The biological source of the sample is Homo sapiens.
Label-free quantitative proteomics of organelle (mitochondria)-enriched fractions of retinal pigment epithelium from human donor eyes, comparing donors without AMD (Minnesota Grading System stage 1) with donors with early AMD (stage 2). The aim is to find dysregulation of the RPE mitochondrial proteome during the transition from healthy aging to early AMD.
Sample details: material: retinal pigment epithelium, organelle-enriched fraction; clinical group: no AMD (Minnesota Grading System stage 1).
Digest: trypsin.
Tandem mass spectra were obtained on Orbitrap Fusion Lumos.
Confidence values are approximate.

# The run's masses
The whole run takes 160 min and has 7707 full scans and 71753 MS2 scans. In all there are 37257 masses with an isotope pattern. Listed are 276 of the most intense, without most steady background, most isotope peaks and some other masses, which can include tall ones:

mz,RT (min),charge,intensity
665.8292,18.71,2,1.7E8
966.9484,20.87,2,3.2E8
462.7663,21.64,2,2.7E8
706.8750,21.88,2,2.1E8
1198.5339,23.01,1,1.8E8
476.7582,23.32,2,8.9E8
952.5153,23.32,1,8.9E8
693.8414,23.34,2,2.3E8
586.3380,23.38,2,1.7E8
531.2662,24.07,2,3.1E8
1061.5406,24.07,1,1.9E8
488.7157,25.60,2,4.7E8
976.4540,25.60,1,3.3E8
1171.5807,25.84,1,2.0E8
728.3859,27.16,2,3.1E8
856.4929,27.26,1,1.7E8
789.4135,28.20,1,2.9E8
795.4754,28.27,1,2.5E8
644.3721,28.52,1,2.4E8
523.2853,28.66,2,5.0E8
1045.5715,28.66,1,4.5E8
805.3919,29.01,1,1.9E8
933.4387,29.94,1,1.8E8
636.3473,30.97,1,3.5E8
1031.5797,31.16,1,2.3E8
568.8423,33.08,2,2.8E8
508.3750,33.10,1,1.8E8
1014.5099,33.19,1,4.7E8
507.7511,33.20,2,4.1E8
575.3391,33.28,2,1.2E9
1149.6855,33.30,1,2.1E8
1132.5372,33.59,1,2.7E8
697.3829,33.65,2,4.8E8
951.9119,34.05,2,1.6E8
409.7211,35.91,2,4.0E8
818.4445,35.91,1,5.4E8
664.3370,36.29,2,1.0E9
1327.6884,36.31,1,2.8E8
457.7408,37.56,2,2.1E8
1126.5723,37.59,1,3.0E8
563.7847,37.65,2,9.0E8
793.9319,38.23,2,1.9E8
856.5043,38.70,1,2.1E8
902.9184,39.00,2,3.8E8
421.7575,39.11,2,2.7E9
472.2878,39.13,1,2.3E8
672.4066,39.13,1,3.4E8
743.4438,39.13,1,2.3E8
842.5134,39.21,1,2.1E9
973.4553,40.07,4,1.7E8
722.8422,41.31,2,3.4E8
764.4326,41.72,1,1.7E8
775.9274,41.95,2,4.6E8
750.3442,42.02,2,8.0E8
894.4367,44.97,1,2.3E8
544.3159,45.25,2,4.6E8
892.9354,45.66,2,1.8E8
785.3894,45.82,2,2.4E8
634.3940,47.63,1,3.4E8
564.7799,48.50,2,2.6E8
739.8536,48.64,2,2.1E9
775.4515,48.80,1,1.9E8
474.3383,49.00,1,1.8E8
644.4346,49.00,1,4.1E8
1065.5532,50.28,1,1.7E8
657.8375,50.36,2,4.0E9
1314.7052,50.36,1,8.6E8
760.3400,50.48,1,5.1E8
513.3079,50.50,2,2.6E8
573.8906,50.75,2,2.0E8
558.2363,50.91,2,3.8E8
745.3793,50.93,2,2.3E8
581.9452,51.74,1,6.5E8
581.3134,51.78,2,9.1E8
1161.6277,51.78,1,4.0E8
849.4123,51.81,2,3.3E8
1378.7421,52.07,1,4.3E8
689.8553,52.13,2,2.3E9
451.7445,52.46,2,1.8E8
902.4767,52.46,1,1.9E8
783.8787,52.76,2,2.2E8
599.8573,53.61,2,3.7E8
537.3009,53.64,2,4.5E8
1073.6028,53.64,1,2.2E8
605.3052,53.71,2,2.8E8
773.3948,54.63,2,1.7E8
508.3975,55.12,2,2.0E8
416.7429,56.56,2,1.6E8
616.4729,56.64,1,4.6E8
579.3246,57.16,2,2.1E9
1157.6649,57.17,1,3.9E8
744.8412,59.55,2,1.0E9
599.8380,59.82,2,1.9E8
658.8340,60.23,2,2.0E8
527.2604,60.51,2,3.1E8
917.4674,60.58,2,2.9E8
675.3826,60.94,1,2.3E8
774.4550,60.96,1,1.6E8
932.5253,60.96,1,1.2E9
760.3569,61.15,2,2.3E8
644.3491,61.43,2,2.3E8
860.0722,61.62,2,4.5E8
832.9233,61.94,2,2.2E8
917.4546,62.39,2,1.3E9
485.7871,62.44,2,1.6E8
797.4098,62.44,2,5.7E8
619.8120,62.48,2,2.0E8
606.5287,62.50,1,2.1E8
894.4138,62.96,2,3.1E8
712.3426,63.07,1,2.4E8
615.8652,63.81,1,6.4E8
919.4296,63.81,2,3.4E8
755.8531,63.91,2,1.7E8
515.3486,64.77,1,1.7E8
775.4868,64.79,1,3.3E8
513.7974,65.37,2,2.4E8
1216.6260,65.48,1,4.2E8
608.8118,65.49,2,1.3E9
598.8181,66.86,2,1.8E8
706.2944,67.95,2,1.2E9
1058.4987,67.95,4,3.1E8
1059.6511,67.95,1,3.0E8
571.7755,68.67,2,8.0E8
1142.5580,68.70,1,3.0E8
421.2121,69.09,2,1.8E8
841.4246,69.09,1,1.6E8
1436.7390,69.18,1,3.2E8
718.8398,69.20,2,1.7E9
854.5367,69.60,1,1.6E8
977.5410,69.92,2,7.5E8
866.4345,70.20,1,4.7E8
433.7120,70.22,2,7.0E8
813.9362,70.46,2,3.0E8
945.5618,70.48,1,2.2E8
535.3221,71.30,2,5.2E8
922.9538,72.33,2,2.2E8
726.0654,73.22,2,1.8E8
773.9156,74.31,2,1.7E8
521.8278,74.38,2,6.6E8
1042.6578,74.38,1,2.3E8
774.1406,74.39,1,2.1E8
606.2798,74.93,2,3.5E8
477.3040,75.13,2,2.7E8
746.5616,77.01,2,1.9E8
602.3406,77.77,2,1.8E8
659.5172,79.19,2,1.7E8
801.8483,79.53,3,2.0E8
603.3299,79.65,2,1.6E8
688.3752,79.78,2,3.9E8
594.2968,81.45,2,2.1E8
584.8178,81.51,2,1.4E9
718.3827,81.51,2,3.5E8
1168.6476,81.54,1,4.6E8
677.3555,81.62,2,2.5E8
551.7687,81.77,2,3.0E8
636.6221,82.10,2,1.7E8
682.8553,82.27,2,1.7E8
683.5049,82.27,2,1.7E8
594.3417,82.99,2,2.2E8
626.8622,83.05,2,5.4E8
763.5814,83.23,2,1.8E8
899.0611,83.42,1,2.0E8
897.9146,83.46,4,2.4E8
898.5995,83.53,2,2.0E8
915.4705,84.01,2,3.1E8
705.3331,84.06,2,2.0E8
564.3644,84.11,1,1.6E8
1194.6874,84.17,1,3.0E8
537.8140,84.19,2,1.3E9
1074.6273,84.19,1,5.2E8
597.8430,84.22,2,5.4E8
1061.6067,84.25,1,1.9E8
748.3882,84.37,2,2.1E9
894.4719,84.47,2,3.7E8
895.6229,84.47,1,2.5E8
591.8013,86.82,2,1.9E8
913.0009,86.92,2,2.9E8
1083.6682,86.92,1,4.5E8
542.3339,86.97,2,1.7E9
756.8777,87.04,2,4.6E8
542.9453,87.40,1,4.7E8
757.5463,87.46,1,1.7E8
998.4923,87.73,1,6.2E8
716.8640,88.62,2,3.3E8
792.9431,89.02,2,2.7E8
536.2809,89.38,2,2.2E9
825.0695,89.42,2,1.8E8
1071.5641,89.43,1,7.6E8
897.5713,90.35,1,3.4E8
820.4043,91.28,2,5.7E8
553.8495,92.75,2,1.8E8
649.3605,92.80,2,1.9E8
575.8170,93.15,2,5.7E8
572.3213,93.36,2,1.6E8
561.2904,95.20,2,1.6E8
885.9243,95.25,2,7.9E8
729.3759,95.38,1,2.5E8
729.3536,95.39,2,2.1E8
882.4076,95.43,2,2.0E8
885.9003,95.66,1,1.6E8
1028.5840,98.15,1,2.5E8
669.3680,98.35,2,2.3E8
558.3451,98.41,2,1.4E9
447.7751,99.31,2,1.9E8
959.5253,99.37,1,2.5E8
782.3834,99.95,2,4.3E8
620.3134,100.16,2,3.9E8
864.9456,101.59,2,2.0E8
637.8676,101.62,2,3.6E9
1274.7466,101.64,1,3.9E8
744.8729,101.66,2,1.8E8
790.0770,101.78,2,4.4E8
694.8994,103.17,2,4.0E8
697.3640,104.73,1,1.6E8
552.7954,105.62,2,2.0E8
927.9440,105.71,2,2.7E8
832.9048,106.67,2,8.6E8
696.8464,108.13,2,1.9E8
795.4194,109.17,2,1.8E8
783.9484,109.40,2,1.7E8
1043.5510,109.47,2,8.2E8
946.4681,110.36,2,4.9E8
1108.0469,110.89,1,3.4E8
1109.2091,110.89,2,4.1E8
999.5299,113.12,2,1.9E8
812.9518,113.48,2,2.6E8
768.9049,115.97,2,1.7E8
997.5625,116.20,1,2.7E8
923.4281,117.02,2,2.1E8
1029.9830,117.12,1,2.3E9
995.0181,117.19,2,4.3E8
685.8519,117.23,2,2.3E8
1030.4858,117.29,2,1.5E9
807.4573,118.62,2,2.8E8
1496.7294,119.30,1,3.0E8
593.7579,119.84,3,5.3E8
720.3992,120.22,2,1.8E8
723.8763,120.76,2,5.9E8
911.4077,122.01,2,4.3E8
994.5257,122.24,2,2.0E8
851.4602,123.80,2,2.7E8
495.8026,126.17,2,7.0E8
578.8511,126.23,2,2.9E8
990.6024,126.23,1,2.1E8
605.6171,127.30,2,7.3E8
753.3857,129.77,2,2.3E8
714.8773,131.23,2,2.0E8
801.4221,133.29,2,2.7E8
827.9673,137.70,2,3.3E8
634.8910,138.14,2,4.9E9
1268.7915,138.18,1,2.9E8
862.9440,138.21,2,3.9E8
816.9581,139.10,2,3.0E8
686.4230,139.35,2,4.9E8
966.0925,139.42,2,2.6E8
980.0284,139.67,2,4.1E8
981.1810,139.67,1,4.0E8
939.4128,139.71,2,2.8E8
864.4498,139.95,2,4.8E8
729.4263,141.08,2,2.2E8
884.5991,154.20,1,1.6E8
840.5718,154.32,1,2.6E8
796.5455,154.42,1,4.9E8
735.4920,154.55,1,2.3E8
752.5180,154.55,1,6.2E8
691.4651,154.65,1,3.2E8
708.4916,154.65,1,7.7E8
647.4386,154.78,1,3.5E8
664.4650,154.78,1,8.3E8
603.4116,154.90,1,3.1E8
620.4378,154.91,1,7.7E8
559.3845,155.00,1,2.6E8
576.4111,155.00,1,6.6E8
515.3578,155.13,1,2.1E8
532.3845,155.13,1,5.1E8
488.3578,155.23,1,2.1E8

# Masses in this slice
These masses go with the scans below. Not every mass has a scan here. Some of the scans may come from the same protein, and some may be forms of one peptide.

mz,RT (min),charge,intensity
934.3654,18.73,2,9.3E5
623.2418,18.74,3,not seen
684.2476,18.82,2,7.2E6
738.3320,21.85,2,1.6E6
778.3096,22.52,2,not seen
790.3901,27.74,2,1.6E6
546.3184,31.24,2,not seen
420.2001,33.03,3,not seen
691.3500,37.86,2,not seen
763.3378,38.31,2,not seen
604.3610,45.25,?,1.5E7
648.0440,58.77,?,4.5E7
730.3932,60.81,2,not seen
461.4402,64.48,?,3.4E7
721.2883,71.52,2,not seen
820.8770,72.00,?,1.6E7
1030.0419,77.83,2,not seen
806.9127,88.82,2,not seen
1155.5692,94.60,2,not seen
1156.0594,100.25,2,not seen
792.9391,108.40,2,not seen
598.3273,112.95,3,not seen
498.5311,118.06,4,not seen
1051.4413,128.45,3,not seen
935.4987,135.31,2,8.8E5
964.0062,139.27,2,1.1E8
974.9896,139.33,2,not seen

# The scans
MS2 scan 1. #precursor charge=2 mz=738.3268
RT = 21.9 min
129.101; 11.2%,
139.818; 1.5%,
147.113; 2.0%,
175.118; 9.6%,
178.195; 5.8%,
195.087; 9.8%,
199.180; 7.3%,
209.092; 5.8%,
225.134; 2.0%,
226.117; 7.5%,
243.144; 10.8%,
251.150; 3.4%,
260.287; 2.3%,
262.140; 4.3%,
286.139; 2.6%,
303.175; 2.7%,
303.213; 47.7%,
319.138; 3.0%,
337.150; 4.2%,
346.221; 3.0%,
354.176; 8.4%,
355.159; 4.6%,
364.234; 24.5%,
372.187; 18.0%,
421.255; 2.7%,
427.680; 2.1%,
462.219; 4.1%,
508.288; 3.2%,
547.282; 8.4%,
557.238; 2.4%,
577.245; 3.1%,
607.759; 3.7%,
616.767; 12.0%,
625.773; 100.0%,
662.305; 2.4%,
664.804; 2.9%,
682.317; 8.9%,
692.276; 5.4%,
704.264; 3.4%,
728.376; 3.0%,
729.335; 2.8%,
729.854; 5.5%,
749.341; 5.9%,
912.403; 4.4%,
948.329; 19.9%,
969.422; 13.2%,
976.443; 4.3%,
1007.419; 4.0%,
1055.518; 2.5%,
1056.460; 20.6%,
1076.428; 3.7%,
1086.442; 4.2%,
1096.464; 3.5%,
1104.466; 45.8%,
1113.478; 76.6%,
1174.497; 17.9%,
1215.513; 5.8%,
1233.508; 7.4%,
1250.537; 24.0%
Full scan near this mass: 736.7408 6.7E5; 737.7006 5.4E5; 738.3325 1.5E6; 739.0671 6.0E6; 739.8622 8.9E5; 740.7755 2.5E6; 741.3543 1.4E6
Proposed sequence: NKEPSEVDDAEDK
Conf.: secure, 99%
Source protein: Collectrin (CLTRN, Q9HBJ8)
Assignments: y1-H2O (129.101); y1 (147.113); b2-H2O (225.134); b2-NH3 (226.117); b2 (243.144); y2 (262.140); b3-H2O (354.176); b3-NH3 (355.159); b3 (372.187); y4 (462.219); y5 (577.245); b11²⁺ (607.759); y6 (692.276); y9 (1007.419); y10 (1104.466); y11 (1233.508)
Further peaks fit a co-eluting peptide: IIHGSGYSDEDKR [z=2] - y1 (175.118); y2 (303.213); b3 (364.234); b4 (421.255); b5 (508.288); y4 (547.282); y5 (662.305); b7 (728.376); y6 (749.341); y7 (912.403); y8 (969.422); y9 (1056.460); y10 (1113.478); b11 (1174.497); y11 (1250.537)

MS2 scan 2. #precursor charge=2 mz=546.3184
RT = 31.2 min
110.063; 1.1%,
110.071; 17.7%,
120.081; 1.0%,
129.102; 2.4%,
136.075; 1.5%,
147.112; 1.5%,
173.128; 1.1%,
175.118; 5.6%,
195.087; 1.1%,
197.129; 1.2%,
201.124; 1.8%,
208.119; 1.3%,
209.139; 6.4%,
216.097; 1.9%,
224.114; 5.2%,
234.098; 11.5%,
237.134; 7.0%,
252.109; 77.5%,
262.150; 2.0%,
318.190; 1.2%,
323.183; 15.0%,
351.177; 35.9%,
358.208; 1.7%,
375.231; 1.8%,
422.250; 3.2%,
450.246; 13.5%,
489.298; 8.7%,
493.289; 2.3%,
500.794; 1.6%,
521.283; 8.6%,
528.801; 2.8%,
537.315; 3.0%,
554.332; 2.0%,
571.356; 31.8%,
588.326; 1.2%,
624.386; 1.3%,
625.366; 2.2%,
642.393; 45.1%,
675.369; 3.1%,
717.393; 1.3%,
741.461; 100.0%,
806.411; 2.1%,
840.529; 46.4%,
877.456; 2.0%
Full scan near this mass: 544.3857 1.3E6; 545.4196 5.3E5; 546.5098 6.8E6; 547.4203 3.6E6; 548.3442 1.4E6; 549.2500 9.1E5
Proposed sequence: GGHVVAPVLSR
Conf.: secure, 99%
Source protein: Glutathione hydrolase 5 proenzyme (GGT5, P36269)
Assignments: immonium H (110.071); int(LS-CO) (173.128); y1 (175.118); int(GH) (195.087); int(PV) (197.129); int(LS) (201.124); int(HV-CO) (209.139); a3 (224.114); b3-H2O (234.098); int(HV) (237.134); b3 (252.109); y2 (262.150); a4 (323.183); b4 (351.177); y3-NH3 (358.208); y3 (375.231); a5 (422.250); b5 (450.246); y9²⁺ (489.298); a6 (493.289); b6 (521.283); p-H2O²⁺ (537.315); y5-NH3 (554.332); y5 (571.356); y6-H2O (624.386); y6-NH3 (625.366); y6 (642.393); y7 (741.461); y8 (840.529)

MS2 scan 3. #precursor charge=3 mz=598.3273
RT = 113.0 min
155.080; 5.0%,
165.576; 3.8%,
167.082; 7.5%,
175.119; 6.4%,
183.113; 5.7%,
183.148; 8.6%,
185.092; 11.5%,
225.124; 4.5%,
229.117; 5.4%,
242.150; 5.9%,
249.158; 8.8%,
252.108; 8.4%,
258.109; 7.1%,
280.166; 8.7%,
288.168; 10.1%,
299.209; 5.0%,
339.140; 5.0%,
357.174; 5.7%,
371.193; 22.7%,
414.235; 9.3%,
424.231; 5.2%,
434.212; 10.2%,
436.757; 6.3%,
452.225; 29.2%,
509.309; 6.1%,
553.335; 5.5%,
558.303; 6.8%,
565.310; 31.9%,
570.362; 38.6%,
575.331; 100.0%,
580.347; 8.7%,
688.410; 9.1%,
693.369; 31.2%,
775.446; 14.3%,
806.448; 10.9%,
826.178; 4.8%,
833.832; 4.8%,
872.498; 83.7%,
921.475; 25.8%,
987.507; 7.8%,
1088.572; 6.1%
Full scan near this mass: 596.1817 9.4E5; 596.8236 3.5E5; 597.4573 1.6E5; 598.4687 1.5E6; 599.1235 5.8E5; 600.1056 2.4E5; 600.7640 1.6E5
Proposed sequence: HNSILQLDPSIPGVFR
Conf.: secure, 99%
Source protein: V-type proton ATPase 116 kDa subunit a 2 (ATP6V0A2, Q9Y487)
Assignments: int(PG) (155.080); int(PS-H2O) (167.082); y1 (175.119); int(PS) (185.092); int(LD) (229.117); int(LQ) (242.150); b2 (252.108); y5²⁺ (288.168); b3 (339.140); int(QLD) (357.174); a4 (424.231); b4-H2O (434.212); y8²⁺ (436.757); b4 (452.225); y5-NH3 (558.303); b5 (565.310); y5 (575.331); y6 (688.410); b6 (693.369); y7 (775.446); b7 (806.448); y8 (872.498); b8 (921.475)

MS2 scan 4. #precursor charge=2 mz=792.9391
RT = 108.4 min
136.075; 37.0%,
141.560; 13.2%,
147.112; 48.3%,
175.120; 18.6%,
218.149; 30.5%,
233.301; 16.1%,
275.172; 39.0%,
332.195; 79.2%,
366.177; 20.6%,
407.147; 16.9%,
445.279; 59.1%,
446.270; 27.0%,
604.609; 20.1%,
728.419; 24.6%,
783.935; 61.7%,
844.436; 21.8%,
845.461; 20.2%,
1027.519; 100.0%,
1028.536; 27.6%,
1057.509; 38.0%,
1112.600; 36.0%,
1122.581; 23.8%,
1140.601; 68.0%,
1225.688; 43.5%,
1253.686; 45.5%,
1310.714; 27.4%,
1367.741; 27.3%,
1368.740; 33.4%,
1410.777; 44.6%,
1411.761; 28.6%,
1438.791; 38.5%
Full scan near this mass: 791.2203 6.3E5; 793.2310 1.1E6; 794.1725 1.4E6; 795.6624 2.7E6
Proposed sequence: ESPERPFLAILGGAK
Conf.: secure, 99%
Source protein: Phosphoglycerate kinase 1 (PGK1, P00558)
Assignments: y1 (147.112); y2 (218.149); y3 (275.172); y4 (332.195); y5 (445.279); y14²⁺ (728.419); p-H2O²⁺ (783.935); b9 (1027.519); b10-H2O (1122.581); b10 (1140.601); a11 (1225.688); b11 (1253.686); b12 (1310.714); b13 (1367.741); b13 13C (1368.740); a14 (1410.777); b14 (1438.791)

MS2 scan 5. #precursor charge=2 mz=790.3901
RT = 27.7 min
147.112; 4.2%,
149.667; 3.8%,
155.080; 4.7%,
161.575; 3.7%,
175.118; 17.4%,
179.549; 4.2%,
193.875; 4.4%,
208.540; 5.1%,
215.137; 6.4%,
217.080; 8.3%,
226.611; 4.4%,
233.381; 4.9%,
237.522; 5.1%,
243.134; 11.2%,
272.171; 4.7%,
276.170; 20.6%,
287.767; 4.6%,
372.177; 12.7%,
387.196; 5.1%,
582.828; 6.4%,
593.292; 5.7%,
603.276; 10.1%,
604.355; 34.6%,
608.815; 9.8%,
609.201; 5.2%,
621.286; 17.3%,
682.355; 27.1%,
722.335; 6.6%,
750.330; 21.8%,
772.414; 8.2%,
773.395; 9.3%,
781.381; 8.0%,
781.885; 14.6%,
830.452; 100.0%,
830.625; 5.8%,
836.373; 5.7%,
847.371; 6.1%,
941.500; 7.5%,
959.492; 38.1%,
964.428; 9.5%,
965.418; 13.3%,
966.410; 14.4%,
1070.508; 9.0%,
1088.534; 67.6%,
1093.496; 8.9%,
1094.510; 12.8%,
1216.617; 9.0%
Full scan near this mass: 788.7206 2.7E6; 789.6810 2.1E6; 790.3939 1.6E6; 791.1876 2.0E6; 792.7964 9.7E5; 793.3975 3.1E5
Proposed sequence: TDFKEEPEPGFKR
Conf.: secure, 99%
Source protein: Glutamine--tRNA ligase (QARS1, P47897)
Assignments: int(PG) (155.080); y1 (175.118); b2 (217.080); int(FK) (276.170); a5 (593.292); b5-H2O (603.276); y5 (604.355); y10²⁺ (608.815); b5 (621.286); y11²⁺ (682.355); a6 (722.335); b6 (750.330); p-H2O²⁺ (781.381); p-NH3²⁺ (781.885); y7 (830.452); b7 (847.371); y8 (959.492); y9-H2O (1070.508); y9 (1088.534); y10 (1216.617)

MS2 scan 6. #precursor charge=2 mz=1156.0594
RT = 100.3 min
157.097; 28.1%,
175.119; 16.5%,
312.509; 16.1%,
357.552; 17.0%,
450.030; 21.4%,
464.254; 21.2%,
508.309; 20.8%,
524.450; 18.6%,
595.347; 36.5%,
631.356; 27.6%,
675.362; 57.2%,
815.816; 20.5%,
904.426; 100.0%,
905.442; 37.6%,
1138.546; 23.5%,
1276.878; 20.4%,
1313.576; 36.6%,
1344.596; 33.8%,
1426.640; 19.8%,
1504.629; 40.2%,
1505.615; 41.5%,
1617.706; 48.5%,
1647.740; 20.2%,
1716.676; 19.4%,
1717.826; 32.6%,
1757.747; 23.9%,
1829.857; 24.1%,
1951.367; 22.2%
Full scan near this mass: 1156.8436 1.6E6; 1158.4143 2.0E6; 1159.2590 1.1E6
Proposed sequence: SPPTVLVIC(cam)GPGNN(deam)GGDGLVC(cam)AR
Conf.: probable, 85%
Source protein: NAD(P)H-hydrate epimerase (NAXE, Q8NCW5)
Assignments: a2 (157.097); y1 (175.119); b5-H2O (464.254); int(PPTVL) (508.309); b6 (595.347); y6 (675.362); y9 (904.426); y14 (1344.596); y15 (1504.629); y16 (1617.706); y18 (1829.857)

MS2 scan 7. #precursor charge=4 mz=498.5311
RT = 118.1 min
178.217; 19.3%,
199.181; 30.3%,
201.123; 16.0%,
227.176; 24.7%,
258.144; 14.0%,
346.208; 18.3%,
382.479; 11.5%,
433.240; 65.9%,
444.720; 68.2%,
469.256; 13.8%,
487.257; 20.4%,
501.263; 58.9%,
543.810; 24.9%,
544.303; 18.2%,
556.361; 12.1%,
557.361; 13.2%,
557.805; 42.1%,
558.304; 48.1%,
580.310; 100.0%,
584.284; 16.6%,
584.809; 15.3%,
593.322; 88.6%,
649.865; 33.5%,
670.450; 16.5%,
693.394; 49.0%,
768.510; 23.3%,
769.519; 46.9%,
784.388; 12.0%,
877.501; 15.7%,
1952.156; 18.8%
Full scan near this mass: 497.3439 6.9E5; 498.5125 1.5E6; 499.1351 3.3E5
Proposed sequence: KDDAHALHLLALLFSAQK
Conf.: probable, 90%
Source protein: Tetratricopeptide repeat protein 7A (TTC7A, Q9ULT0)
Assignments: int(LL-CO) (199.181); int(LL) (227.176); y2-NH3 (258.144); y3 (346.208); y4 (433.240); b8²⁺ (444.720); b9²⁺ (501.263); b10²⁺ (557.805); b10²⁺ 13C (558.304); y5 (580.310); b11-NH3²⁺ (584.809); b11²⁺ (593.322); b12²⁺ (649.865); y6 (693.394)

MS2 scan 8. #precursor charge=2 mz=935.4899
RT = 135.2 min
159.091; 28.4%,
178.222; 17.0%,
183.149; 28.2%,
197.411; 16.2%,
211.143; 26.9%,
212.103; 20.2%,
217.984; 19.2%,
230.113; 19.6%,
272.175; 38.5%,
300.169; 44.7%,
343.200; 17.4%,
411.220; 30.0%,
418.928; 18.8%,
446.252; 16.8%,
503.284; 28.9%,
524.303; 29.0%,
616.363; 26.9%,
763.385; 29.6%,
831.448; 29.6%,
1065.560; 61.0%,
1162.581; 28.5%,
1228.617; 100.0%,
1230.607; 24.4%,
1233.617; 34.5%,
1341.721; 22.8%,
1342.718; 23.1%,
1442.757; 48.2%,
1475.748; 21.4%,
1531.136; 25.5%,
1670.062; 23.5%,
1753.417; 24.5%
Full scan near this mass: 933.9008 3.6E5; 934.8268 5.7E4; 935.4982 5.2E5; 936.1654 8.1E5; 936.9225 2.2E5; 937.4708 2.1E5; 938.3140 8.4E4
Proposed sequence: LWQTLYSFSQLGGLEK
Conf.: secure, 99%
Source protein: Tetratricopeptide repeat protein 7A (TTC7A, Q9ULT0)
Assignments: immonium W (159.091); int(QT-H2O) (212.103); int(QT) (230.113); a2 (272.175); b2 (300.169); y4 (446.252); y5 (503.284); y6 (616.363); y8 (831.448); y10 (1065.560); y11 (1228.617); y12 (1341.721); y12 13C (1342.718); y13 (1442.757)

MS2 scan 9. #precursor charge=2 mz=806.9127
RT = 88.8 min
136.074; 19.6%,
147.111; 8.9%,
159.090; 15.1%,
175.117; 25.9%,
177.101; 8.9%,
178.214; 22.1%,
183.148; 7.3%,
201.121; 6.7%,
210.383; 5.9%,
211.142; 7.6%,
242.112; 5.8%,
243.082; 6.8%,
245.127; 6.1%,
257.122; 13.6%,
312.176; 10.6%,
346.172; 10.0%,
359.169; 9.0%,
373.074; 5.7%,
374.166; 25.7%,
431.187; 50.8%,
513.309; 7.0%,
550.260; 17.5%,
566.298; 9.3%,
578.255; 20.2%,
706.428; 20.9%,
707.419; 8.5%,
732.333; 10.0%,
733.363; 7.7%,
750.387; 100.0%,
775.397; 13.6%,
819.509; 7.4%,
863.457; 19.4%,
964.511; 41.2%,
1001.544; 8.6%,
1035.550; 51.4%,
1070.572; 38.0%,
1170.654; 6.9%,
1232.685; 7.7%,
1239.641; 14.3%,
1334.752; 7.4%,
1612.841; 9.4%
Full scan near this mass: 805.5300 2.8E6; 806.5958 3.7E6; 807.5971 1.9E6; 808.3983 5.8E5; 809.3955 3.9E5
Proposed sequence: (pyro)-QYVGFATLPNQVHR
Conf.: probable, 90%
Source protein: Septin-5 (SEPTIN5, Q99719)
Assignments: immonium Y (136.074); y1 (175.117); int(LP-CO) (183.148); int(LP) (211.142); y2 (312.176); a3 (346.172); b3 (374.166); b4 (431.187); a5 (550.260); b5 (578.255); b7-H2O (732.333); y6-NH3 (733.363); y6 (750.387); y8 (964.511); y9 (1035.550); y11 (1239.641)

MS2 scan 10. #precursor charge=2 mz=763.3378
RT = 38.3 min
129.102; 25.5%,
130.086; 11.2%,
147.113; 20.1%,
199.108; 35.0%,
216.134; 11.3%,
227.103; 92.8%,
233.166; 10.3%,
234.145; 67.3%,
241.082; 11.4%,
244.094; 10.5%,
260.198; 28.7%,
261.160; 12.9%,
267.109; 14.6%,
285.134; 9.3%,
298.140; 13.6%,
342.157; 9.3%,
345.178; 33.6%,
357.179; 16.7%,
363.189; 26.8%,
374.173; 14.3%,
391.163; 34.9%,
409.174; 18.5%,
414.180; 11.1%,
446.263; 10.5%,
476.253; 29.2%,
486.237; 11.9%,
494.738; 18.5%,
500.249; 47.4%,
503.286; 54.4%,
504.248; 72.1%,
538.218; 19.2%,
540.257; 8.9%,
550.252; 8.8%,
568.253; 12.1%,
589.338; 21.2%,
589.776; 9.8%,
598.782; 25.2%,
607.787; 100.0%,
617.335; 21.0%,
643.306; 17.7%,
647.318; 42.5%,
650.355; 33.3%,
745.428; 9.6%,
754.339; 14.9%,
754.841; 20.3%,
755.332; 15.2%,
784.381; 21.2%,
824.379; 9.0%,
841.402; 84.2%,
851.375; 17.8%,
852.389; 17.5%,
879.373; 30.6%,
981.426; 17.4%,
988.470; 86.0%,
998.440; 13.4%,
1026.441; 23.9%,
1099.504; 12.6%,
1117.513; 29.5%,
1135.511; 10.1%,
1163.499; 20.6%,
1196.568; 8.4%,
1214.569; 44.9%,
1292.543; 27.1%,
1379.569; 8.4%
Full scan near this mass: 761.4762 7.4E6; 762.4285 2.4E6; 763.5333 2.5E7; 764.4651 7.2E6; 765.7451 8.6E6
Proposed sequence: (pyro)-QEAPEFGHFHESK
Conf.: secure, 99%
Source protein: Zinc transporter ZIP12 (SLC39A12, Q504Y0)
Assignments: y1-H2O (129.102); y1-NH3 (130.086); y1 (147.113); int(PE-CO) (199.108); y2-H2O (216.134); int(PE) (227.103); y2 (234.145); b2 (241.082); int(HE) (267.109); int(HF) (285.134); int(EAP) (298.140); int(FGH) (342.157); y3-H2O (345.178); y3 (363.189); int(PEF) (374.173); b4-H2O (391.163); b4 (409.174); int(FHE) (414.180); y8²⁺ (494.738); y4 (500.249); b5 (538.218); y9-H2O²⁺ (550.252); int(PEFGH) (568.253); y10-H2O²⁺ (598.782); y10²⁺ (607.787); y11²⁺ (643.306); y5 (647.318); p-H2O²⁺ (754.339); p-H2O²⁺ 13C (754.841); y6 (784.381); y7-NH3 (824.379); y7 (841.402); a8 (851.375); b8 (879.373); y8 (988.470); a9 (998.440); b9 (1026.441); y9-H2O (1099.504); y9 (1117.513); b10 (1163.499); y10-H2O (1196.568); y10 (1214.569); b11 (1292.543); b12 (1379.569)

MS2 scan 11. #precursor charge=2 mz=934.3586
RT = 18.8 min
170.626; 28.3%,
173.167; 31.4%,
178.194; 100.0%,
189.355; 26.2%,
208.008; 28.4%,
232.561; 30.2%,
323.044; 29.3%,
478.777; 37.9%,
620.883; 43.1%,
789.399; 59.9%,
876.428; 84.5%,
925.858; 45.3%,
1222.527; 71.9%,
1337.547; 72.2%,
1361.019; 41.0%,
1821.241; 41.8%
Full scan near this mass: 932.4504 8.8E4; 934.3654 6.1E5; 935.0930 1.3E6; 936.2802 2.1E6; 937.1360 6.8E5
Proposed sequence: DNGDEDGC(cam)ESGPHDVHK
Conf.: probable, 90%
Source protein: Low-density lipoprotein receptor-related protein 2 (LRP2, P98164)
Assignments: y7 (789.399); y8 (876.428); p-NH3²⁺ (925.858); y11 (1222.527); y12 (1337.547)

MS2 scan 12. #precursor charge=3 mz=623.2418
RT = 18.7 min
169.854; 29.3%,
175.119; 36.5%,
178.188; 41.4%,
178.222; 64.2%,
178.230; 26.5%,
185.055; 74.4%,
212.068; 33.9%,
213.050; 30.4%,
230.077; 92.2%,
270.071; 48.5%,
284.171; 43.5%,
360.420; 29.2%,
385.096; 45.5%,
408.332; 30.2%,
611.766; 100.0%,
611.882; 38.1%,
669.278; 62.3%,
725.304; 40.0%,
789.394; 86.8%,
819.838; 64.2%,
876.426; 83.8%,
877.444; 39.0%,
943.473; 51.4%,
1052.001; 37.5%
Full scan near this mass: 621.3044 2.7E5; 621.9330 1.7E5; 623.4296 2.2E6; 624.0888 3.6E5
Proposed sequence: DNGDEDGC(cam)ESGPHDVHK
Conf.: probable, 90%
Source protein: Low-density lipoprotein receptor-related protein 2 (LRP2, P98164)
Assignments: b2-H2O (212.068); b2-NH3 (213.050); b2 (230.077); b3-NH3 (270.071); y2 (284.171); b4-NH3 (385.096); y11²⁺ (611.766); y12²⁺ (669.278); y7 (789.394); y8 (876.426)

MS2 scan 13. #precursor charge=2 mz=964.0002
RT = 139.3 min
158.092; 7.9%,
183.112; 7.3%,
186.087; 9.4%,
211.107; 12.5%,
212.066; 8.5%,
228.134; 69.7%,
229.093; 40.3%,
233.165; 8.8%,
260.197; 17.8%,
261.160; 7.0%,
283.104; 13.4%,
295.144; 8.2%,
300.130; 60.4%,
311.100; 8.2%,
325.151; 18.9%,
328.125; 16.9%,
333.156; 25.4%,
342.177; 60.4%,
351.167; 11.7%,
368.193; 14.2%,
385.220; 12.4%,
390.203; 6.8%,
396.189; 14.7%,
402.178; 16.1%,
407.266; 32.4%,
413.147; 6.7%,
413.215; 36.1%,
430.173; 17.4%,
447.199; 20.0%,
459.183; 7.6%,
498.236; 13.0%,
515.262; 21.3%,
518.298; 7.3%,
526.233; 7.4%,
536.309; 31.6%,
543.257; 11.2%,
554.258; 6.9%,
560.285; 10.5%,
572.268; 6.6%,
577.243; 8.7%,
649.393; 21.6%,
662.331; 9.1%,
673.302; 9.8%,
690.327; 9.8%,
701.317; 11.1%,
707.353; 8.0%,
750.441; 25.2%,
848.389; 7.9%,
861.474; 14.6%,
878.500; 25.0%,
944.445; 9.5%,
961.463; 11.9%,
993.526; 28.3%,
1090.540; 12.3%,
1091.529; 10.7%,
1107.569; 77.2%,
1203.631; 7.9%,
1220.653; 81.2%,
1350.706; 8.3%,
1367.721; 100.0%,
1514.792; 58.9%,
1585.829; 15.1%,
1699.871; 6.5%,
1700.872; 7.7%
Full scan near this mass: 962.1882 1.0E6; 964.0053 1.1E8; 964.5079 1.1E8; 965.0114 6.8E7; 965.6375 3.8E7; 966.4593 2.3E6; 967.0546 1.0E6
Proposed sequence: INNAFFLNDQTLEFLK
Conf.: secure, 99%
Source protein: Collectrin (CLTRN, Q9HBJ8)
Assignments: int(NA-CO) (158.092); int(NA) (186.087); b2-NH3 (211.107); b2 (228.134); int(NN) (229.093); int(FL-CO) (233.165); y2 (260.197); int(FL) (261.160); int(FF) (295.144); int(NNA) (300.130); b3-NH3 (325.151); int(NAF) (333.156); b3 (342.177); a4 (385.220); int(LEF) (390.203); b4-NH3 (396.189); y3 (407.266); b4 (413.215); int(NNAF) (447.199); int(NDQT) (459.183); y4-H2O (518.298); y4 (536.309); b5-NH3 (543.257); b5 (560.285); y5 (649.393); b6-NH3 (690.327); b6 (707.353); y6 (750.441); y7-NH3 (861.474); y7 (878.500); y8 (993.526); y9-NH3 (1090.540); y9 (1107.569); y10-NH3 (1203.631); y10 (1220.653); y11-NH3 (1350.706); y11 (1367.721); y12 (1514.792); y13 (1585.829); y14 (1699.871); y14 13C (1700.872)

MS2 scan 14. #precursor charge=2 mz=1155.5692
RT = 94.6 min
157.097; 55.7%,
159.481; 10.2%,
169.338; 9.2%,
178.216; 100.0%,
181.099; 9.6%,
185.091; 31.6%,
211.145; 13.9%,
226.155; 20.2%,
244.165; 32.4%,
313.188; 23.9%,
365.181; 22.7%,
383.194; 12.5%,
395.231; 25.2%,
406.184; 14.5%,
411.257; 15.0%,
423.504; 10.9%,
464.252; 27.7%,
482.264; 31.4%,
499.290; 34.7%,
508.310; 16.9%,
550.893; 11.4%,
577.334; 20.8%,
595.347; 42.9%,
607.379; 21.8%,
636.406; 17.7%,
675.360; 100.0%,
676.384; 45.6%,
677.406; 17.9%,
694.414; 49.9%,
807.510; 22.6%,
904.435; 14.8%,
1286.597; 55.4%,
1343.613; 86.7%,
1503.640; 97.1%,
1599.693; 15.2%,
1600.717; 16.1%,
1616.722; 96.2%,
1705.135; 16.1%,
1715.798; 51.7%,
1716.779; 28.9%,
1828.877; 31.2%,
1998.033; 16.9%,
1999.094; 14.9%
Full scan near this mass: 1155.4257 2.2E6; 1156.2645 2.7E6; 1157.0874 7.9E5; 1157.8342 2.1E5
Compared with scan 6, this peptide measures about 0.98 Da lighter. Shared peaks include scan 6's b6, y6 and y9. Shifted by that mass: scan 6's y14 to 1343.613, y15 to 1503.640, y16 to 1616.722, y18 to 1828.877.
Proposed sequence: SPPTVLVIC(cam)GPGNNGGDGLVC(cam)AR
Conf.: secure, 99%
Source protein: NAD(P)H-hydrate epimerase (NAXE, Q8NCW5)
Assignments: a2 (157.097); b2 (185.091); b4-H2O (365.181); b4 (383.194); int(PPTV) (395.231); y3 (406.184); int(PTVL) (411.257); b5-H2O (464.252); b5 (482.264); int(PPTVL) (508.310); b6-H2O (577.334); b6 (595.347); int(PPTVLV) (607.379); y6 (675.360); b7 (694.414); b8 (807.510); y9 (904.435); y13 (1286.597); y14 (1343.613); y15 (1503.640); y16-NH3 (1599.693); y16 (1616.722); y17 (1715.798); y18 (1828.877)

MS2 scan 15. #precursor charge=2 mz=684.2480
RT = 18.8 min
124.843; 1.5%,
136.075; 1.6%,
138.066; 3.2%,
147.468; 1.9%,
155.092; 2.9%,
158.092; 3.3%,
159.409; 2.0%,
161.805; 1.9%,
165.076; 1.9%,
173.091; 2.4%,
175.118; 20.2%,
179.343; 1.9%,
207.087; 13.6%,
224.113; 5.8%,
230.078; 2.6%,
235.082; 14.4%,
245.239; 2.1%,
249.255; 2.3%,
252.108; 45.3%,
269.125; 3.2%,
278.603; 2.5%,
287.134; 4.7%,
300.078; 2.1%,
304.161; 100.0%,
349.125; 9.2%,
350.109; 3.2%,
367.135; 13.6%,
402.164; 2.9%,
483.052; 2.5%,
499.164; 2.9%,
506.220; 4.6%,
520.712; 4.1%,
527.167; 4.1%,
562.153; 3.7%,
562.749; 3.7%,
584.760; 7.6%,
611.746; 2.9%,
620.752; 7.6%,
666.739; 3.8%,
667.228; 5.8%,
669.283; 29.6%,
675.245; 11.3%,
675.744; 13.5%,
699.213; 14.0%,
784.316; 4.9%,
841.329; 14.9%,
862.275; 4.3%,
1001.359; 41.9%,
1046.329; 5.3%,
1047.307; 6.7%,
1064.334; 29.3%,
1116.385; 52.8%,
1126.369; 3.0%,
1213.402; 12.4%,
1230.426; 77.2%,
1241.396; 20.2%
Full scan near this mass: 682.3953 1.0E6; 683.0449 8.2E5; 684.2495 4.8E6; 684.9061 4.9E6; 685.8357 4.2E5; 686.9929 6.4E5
Proposed sequence: HNDC(cam)GDYSDER
Conf.: secure, 99%
Source protein: Low-density lipoprotein receptor-related protein 2 (LRP2, P98164)
Assignments: immonium Y (136.075); y1-NH3 (158.092); y1 (175.118); a2 (224.113); int(ND) (230.078); b2-NH3 (235.082); b2 (252.108); y2-NH3 (287.134); y2 (304.161); b3-H2O (349.125); b6²⁺ (350.109); b3 (367.135); y3-NH3 (402.164); y4 (506.220); b4 (527.167); y5 (669.283); p-H2O²⁺ (675.245); p-H2O²⁺ 13C (675.744); b6 (699.213); y7 (841.329); b7 (862.275); y8 (1001.359); b9-H2O (1046.329); b9-NH3 (1047.307); b9 (1064.334); y9 (1116.385); y10-NH3 (1213.402); y10 (1230.426)

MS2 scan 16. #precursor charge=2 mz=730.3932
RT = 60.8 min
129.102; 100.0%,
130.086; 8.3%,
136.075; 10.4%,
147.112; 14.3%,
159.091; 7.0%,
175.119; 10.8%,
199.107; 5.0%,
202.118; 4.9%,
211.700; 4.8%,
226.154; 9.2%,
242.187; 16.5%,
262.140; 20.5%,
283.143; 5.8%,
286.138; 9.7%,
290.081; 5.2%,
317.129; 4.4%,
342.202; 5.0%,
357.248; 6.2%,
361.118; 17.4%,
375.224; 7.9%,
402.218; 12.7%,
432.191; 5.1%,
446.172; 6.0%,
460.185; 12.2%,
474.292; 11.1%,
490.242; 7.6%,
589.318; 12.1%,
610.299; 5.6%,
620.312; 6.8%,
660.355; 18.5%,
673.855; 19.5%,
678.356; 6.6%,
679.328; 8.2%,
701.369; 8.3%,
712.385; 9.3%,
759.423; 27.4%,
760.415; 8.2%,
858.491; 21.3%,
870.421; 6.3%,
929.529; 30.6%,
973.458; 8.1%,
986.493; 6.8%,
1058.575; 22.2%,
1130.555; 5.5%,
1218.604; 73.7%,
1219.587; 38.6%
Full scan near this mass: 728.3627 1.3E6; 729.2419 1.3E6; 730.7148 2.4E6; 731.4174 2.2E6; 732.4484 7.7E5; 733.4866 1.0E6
Proposed sequence: LKC(cam)EAVVADVLDK
Conf.: secure, 99%
Source protein: Peroxisomal multifunctional enzyme type 2 (HSD17B4, P51659)
Assignments: y1-H2O (129.102); y1-NH3 (130.086); y1 (147.112); b2 (242.187); y2 (262.140); int(VAD) (286.138); int(C(cam)E) (290.081); int(C(cam)EA) (361.118); y3 (375.224); b3 (402.218); int(C(cam)EAV) (460.185); y4 (474.292); y5 (589.318); y6 (660.355); y12²⁺ (673.855); b6 (701.369); y7 (759.423); y8 (858.491); y9 (929.529); b9 (986.493); y10 (1058.575); y11 (1218.604)

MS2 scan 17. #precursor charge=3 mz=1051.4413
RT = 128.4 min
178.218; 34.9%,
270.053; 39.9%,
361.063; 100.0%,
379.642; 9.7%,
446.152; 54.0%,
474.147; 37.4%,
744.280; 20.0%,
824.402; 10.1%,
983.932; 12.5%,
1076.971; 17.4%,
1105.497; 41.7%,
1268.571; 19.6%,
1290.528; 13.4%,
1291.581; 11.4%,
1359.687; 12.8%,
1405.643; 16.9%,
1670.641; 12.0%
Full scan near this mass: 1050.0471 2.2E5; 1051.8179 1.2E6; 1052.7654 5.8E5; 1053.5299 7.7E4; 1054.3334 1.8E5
Proposed sequence: C(pyrocam)C(cam)GLVNGAADWGNNFQHYPELC(cam)AC(cam)LDK
Conf.: uncertain, 40%
Source protein: Tetraspanin-8 (TSPAN8, P19075), if the peptide is right
Assignments: b3 (361.063); a4 (446.152); b4 (474.147); b7 (744.280); y9 (1105.497); y10 (1268.571)

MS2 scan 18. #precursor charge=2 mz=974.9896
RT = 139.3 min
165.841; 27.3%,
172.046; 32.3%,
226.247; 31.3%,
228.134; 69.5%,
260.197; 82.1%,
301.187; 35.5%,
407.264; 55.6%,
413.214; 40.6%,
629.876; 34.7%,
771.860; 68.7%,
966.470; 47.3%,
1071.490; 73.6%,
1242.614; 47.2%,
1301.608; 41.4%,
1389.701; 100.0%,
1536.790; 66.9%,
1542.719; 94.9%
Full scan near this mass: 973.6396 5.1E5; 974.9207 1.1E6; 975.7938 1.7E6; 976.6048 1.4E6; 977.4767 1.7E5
Proposed sequence: INNAFFLNDQTLEFLK with a sodium ion in place of a proton (+21.982 Da) (unlocalised)
Conf.: uncertain, 40%
Source protein: Collectrin (CLTRN, Q9HBJ8), if the peptide is right
Assignments: b2 (228.134); y2 (260.197); y3 (407.264); b4 (413.214); p-NH3²⁺ (966.470); b9 (1071.490); y11 (1389.701); y12 (1536.790); b13 (1542.719)

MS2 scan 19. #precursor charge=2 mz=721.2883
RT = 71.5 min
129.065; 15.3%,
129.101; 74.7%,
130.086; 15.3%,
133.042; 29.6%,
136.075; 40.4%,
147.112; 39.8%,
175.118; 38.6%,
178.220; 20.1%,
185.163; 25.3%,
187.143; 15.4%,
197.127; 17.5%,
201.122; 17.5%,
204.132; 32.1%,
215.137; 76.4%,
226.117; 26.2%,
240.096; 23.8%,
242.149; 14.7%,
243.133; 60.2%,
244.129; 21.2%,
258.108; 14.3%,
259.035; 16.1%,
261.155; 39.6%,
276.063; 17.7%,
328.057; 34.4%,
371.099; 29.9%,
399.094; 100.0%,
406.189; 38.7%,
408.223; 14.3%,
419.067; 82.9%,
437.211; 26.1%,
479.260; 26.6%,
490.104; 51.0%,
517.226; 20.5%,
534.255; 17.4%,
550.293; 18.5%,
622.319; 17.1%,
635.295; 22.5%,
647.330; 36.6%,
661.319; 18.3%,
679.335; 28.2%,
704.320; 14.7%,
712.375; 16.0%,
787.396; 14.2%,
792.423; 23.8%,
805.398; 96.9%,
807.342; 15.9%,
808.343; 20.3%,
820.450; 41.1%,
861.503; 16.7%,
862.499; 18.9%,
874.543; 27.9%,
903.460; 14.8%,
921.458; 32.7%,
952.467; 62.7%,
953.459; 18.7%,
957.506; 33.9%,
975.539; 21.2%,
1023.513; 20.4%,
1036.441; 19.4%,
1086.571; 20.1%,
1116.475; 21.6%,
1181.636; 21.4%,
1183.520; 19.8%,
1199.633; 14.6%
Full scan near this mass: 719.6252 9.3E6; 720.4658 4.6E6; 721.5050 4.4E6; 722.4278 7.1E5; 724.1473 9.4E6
Proposed sequence: C(pyrocam)DC(cam)AFGTLQSDGK
Conf.: favoured, 75%
Source protein: Low-density lipoprotein receptor-related protein 2 (LRP2, P98164), if the peptide is right
Assignments: y1-H2O (129.101); y1-NH3 (130.086); immonium C(cam) (133.042); y1 (147.112); y2 (204.132); b2 (259.035); y4 (406.189); b3 (419.067); b4 (490.104); y5-NH3 (517.226); y5 (534.255); y6 (647.330); y8-H2O (787.396); y8 (805.398); y9 (952.467); y10 (1023.513); y11 (1183.520)

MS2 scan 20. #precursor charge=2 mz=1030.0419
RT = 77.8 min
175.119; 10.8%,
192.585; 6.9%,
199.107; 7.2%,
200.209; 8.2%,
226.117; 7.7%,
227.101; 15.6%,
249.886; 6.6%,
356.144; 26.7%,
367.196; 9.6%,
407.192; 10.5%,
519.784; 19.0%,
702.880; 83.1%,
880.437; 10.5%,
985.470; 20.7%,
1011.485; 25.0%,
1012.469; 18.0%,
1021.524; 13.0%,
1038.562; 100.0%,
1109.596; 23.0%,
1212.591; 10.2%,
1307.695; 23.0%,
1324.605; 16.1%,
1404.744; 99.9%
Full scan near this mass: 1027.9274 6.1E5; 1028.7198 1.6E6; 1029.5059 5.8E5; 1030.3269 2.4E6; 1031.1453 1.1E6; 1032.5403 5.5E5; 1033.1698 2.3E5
Proposed sequence: VSLPEEPPTAPPQNVIASGR
Conf.: probable, 90%
Source protein: Protein sidekick-2 (SDK2, Q58EX2)
Assignments: y1 (175.119); int(PT) (199.107); int(PQ) (226.117); int(PE) (227.101); int(PEE) (356.144); int(PPTA) (367.196); y10²⁺ (519.784); y14²⁺ (702.880); y17²⁺ (880.437); b10 (1021.524); y10 (1038.562); y11 (1109.596); y13 (1307.695); y14 (1404.744)

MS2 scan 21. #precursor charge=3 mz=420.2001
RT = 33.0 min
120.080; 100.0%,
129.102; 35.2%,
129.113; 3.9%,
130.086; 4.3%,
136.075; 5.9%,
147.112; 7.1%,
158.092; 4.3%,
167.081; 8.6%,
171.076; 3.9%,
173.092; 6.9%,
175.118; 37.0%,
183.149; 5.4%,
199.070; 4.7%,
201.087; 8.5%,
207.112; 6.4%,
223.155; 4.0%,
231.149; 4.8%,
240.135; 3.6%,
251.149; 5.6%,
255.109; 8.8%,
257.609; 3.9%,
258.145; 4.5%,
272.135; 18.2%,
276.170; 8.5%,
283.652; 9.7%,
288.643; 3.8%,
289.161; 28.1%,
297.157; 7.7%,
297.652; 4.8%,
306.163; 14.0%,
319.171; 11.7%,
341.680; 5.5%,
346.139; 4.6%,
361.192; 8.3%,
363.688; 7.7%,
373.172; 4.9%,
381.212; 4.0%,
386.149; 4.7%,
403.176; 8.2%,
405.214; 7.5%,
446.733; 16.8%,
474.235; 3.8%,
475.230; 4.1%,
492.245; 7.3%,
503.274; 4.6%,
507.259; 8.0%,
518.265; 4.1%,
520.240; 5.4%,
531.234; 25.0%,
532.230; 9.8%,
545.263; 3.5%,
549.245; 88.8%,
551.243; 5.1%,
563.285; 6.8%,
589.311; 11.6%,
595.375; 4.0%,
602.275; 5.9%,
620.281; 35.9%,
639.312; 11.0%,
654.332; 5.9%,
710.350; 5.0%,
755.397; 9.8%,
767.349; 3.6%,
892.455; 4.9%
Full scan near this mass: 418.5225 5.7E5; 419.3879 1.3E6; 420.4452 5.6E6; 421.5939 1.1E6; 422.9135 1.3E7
Proposed sequence: FKESFAEMNR
Conf.: secure, 98%
Source protein: Cytochrome c oxidase subunit 4 isoform 1, mitochondrial (COX4I1, P13073)
Assignments: immonium F (120.080); immonium R (129.113); y1-NH3 (158.092); int(AE-CO) (173.092); y1 (175.118); int(AE) (201.087); int(KE-H2O) (240.135); int(KE) (258.145); y2-NH3 (272.135); b2 (276.170); y2 (289.161); y3-NH3 (403.176); b3 (405.214); b4-H2O (474.235); b4 (492.245); y4-H2O (531.234); y4 (549.245); y5-H2O (602.275); y5 (620.281); b5 (639.312); b6 (710.350); y6 (767.349)

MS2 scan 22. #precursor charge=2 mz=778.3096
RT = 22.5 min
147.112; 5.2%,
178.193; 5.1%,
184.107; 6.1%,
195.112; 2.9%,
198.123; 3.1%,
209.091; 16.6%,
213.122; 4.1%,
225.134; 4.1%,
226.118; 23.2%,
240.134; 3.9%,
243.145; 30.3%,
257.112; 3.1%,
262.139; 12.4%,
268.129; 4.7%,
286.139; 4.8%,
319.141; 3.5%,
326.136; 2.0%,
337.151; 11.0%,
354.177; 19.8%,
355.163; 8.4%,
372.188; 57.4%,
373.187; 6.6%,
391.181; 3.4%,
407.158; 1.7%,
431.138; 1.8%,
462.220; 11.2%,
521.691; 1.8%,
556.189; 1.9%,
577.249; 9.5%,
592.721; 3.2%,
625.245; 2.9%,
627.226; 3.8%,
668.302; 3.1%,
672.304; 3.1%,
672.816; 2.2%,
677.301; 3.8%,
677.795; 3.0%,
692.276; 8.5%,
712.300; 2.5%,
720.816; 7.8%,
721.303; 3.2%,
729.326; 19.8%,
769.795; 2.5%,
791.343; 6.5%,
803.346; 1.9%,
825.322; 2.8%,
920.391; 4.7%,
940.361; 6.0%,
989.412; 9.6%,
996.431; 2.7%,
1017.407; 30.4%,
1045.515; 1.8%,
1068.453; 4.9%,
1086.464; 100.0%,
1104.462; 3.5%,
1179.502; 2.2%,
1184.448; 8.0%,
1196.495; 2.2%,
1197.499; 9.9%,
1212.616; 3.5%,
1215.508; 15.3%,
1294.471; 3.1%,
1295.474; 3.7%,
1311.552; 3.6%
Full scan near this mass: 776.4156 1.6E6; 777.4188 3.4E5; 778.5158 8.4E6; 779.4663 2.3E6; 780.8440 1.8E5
Relative to scan 1, the neutral mass is about 79.97 Da heavier. Recurring here: scan 1's b2, b3, y1, y2, y4, y5 and y6. Shifted by that mass: scan 1's y10 to 1184.448.
Proposed sequence: NKEPS(ph)EVDDAEDK
Conf.: secure, 99%
Source protein: Collectrin (CLTRN, Q9HBJ8)
Assignments: y1 (147.112); b2-H2O (225.134); b2-NH3 (226.118); b2 (243.145); y2 (262.139); b3-H2O (354.177); b3-NH3 (355.163); b3 (372.188); y3 (391.181); int(DDAE) (431.138); y4 (462.220); y5 (577.249); y10²⁺ (592.721); y12-H3PO4²⁺ (672.304); y6 (692.276); y12²⁺ (721.303); p-H3PO4²⁺ (729.326); p-NH3²⁺ (769.795); y7 (791.343); y8 (920.391); y9-H3PO4 (989.412); b9-H3PO4 (996.431); y10-H3PO4 (1086.464); y10 (1184.448); b11-H3PO4 (1196.495); y11-H3PO4 (1215.508); b11 (1294.471); y11-H2O (1295.474); b12-H3PO4 (1311.552)

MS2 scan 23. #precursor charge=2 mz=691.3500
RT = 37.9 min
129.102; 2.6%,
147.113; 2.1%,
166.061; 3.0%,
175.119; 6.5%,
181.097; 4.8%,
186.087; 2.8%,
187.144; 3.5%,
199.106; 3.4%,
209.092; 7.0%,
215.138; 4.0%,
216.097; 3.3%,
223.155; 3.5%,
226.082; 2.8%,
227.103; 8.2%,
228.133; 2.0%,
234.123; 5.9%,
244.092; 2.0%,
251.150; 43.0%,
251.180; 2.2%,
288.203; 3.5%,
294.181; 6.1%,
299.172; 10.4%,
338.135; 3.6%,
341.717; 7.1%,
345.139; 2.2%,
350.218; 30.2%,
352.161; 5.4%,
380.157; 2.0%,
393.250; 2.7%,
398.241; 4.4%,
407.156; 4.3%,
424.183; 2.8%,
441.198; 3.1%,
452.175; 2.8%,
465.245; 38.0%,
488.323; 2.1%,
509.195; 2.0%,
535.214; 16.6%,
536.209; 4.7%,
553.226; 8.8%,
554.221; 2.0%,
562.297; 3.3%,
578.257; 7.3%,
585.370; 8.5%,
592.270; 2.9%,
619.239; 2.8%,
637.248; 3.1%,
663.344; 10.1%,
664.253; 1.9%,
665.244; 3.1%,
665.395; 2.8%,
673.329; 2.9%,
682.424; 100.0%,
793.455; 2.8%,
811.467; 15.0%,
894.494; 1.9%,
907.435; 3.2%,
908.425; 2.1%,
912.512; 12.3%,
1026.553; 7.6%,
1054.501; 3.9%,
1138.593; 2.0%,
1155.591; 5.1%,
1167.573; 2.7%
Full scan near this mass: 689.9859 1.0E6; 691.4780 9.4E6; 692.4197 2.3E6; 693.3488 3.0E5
Proposed sequence: EPENTEPPTVIR
Conf.: secure, 99%
Source protein: Low-density lipoprotein receptor-related protein 2 (LRP2, P98164)
Assignments: y1 (175.119); a2 (199.106); b2-H2O (209.092); int(NT) (216.097); int(EN-H2O) (226.082); b2 (227.103); int(EN) (244.092); y2 (288.203); b3-H2O (338.135); y6²⁺ (341.717); int(ENT) (345.139); b4-H2O (452.175); y4 (488.323); b5-H2O (553.226); y5 (585.370); y6-NH3 (665.395); y6 (682.424); y7-H2O (793.455); y7 (811.467); y8-H2O (894.494); y8 (912.512); y9 (1026.553); y10 (1155.591)

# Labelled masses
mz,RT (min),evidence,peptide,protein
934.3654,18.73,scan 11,DNGDEDGC(cam)ESGPHDVHK,LRP2
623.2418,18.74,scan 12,DNGDEDGC(cam)ESGPHDVHK,LRP2
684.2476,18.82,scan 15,HNDC(cam)GDYSDER,LRP2
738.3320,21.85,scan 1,NKEPSEVDDAEDK,CLTRN
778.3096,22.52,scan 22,NKEPS(ph)EVDDAEDK,CLTRN
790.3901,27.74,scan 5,TDFKEEPEPGFKR,QARS1
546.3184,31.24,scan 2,GGHVVAPVLSR,GGT5
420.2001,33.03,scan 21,FKESFAEMNR,COX4I1
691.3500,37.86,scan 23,EPENTEPPTVIR,LRP2
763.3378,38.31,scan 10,(pyro)-QEAPEFGHFHESK,SLC39A12
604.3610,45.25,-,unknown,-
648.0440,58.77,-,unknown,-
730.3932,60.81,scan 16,LKC(cam)EAVVADVLDK,HSD17B4
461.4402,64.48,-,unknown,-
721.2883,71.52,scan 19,C(pyrocam)DC(cam)AFGTLQSDGK (uncertain),"LRP2, if the peptide is right"
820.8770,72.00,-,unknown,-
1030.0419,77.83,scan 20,VSLPEEPPTAPPQNVIASGR,SDK2
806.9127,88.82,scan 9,(pyro)-QYVGFATLPNQVHR,SEPTIN5
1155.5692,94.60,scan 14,SPPTVLVIC(cam)GPGNNGGDGLVC(cam)AR,NAXE
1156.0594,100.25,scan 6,SPPTVLVIC(cam)GPGNN(deam)GGDGLVC(cam)AR,NAXE
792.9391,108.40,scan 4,ESPERPFLAILGGAK,PGK1
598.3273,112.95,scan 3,HNSILQLDPSIPGVFR,ATP6V0A2
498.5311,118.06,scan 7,KDDAHALHLLALLFSAQK,TTC7A
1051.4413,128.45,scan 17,C(pyrocam)C(cam)GLVNGAADWGNNFQHYPELC(cam)AC(cam)LDK (only a guess),"TSPAN8, if the peptide is right"
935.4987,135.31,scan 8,LWQTLYSFSQLGGLEK,TTC7A
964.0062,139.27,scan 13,INNAFFLNDQTLEFLK,CLTRN
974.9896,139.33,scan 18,"INNAFFLNDQTLEFLK, carrying a sodium ion in place of a proton (+21.982 Da) at an undetermined site (only a guess)","CLTRN, if the peptide is right"

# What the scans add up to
- Scans 1, 13 and 22: 2 peptides of Collectrin (CLTRN, Q9HBJ8). These scans cover residues 112-127 and 173-185 of its 222 residues. Scan 18 may belong here too.
- Scans 7 and 8: 2 peptides of Tetratricopeptide repeat protein 7A (TTC7A, Q9ULT0). These scans cover residues 563-580 and 629-644 of its 858 residues.
- Scans 11, 12, 15 and 23: 3 peptides of Low-density lipoprotein receptor-related protein 2 (LRP2, P98164). These scans cover residues 249-265, 2306-2317 and 3015-3025 of its 4655 residues. Scan 19 may belong here too.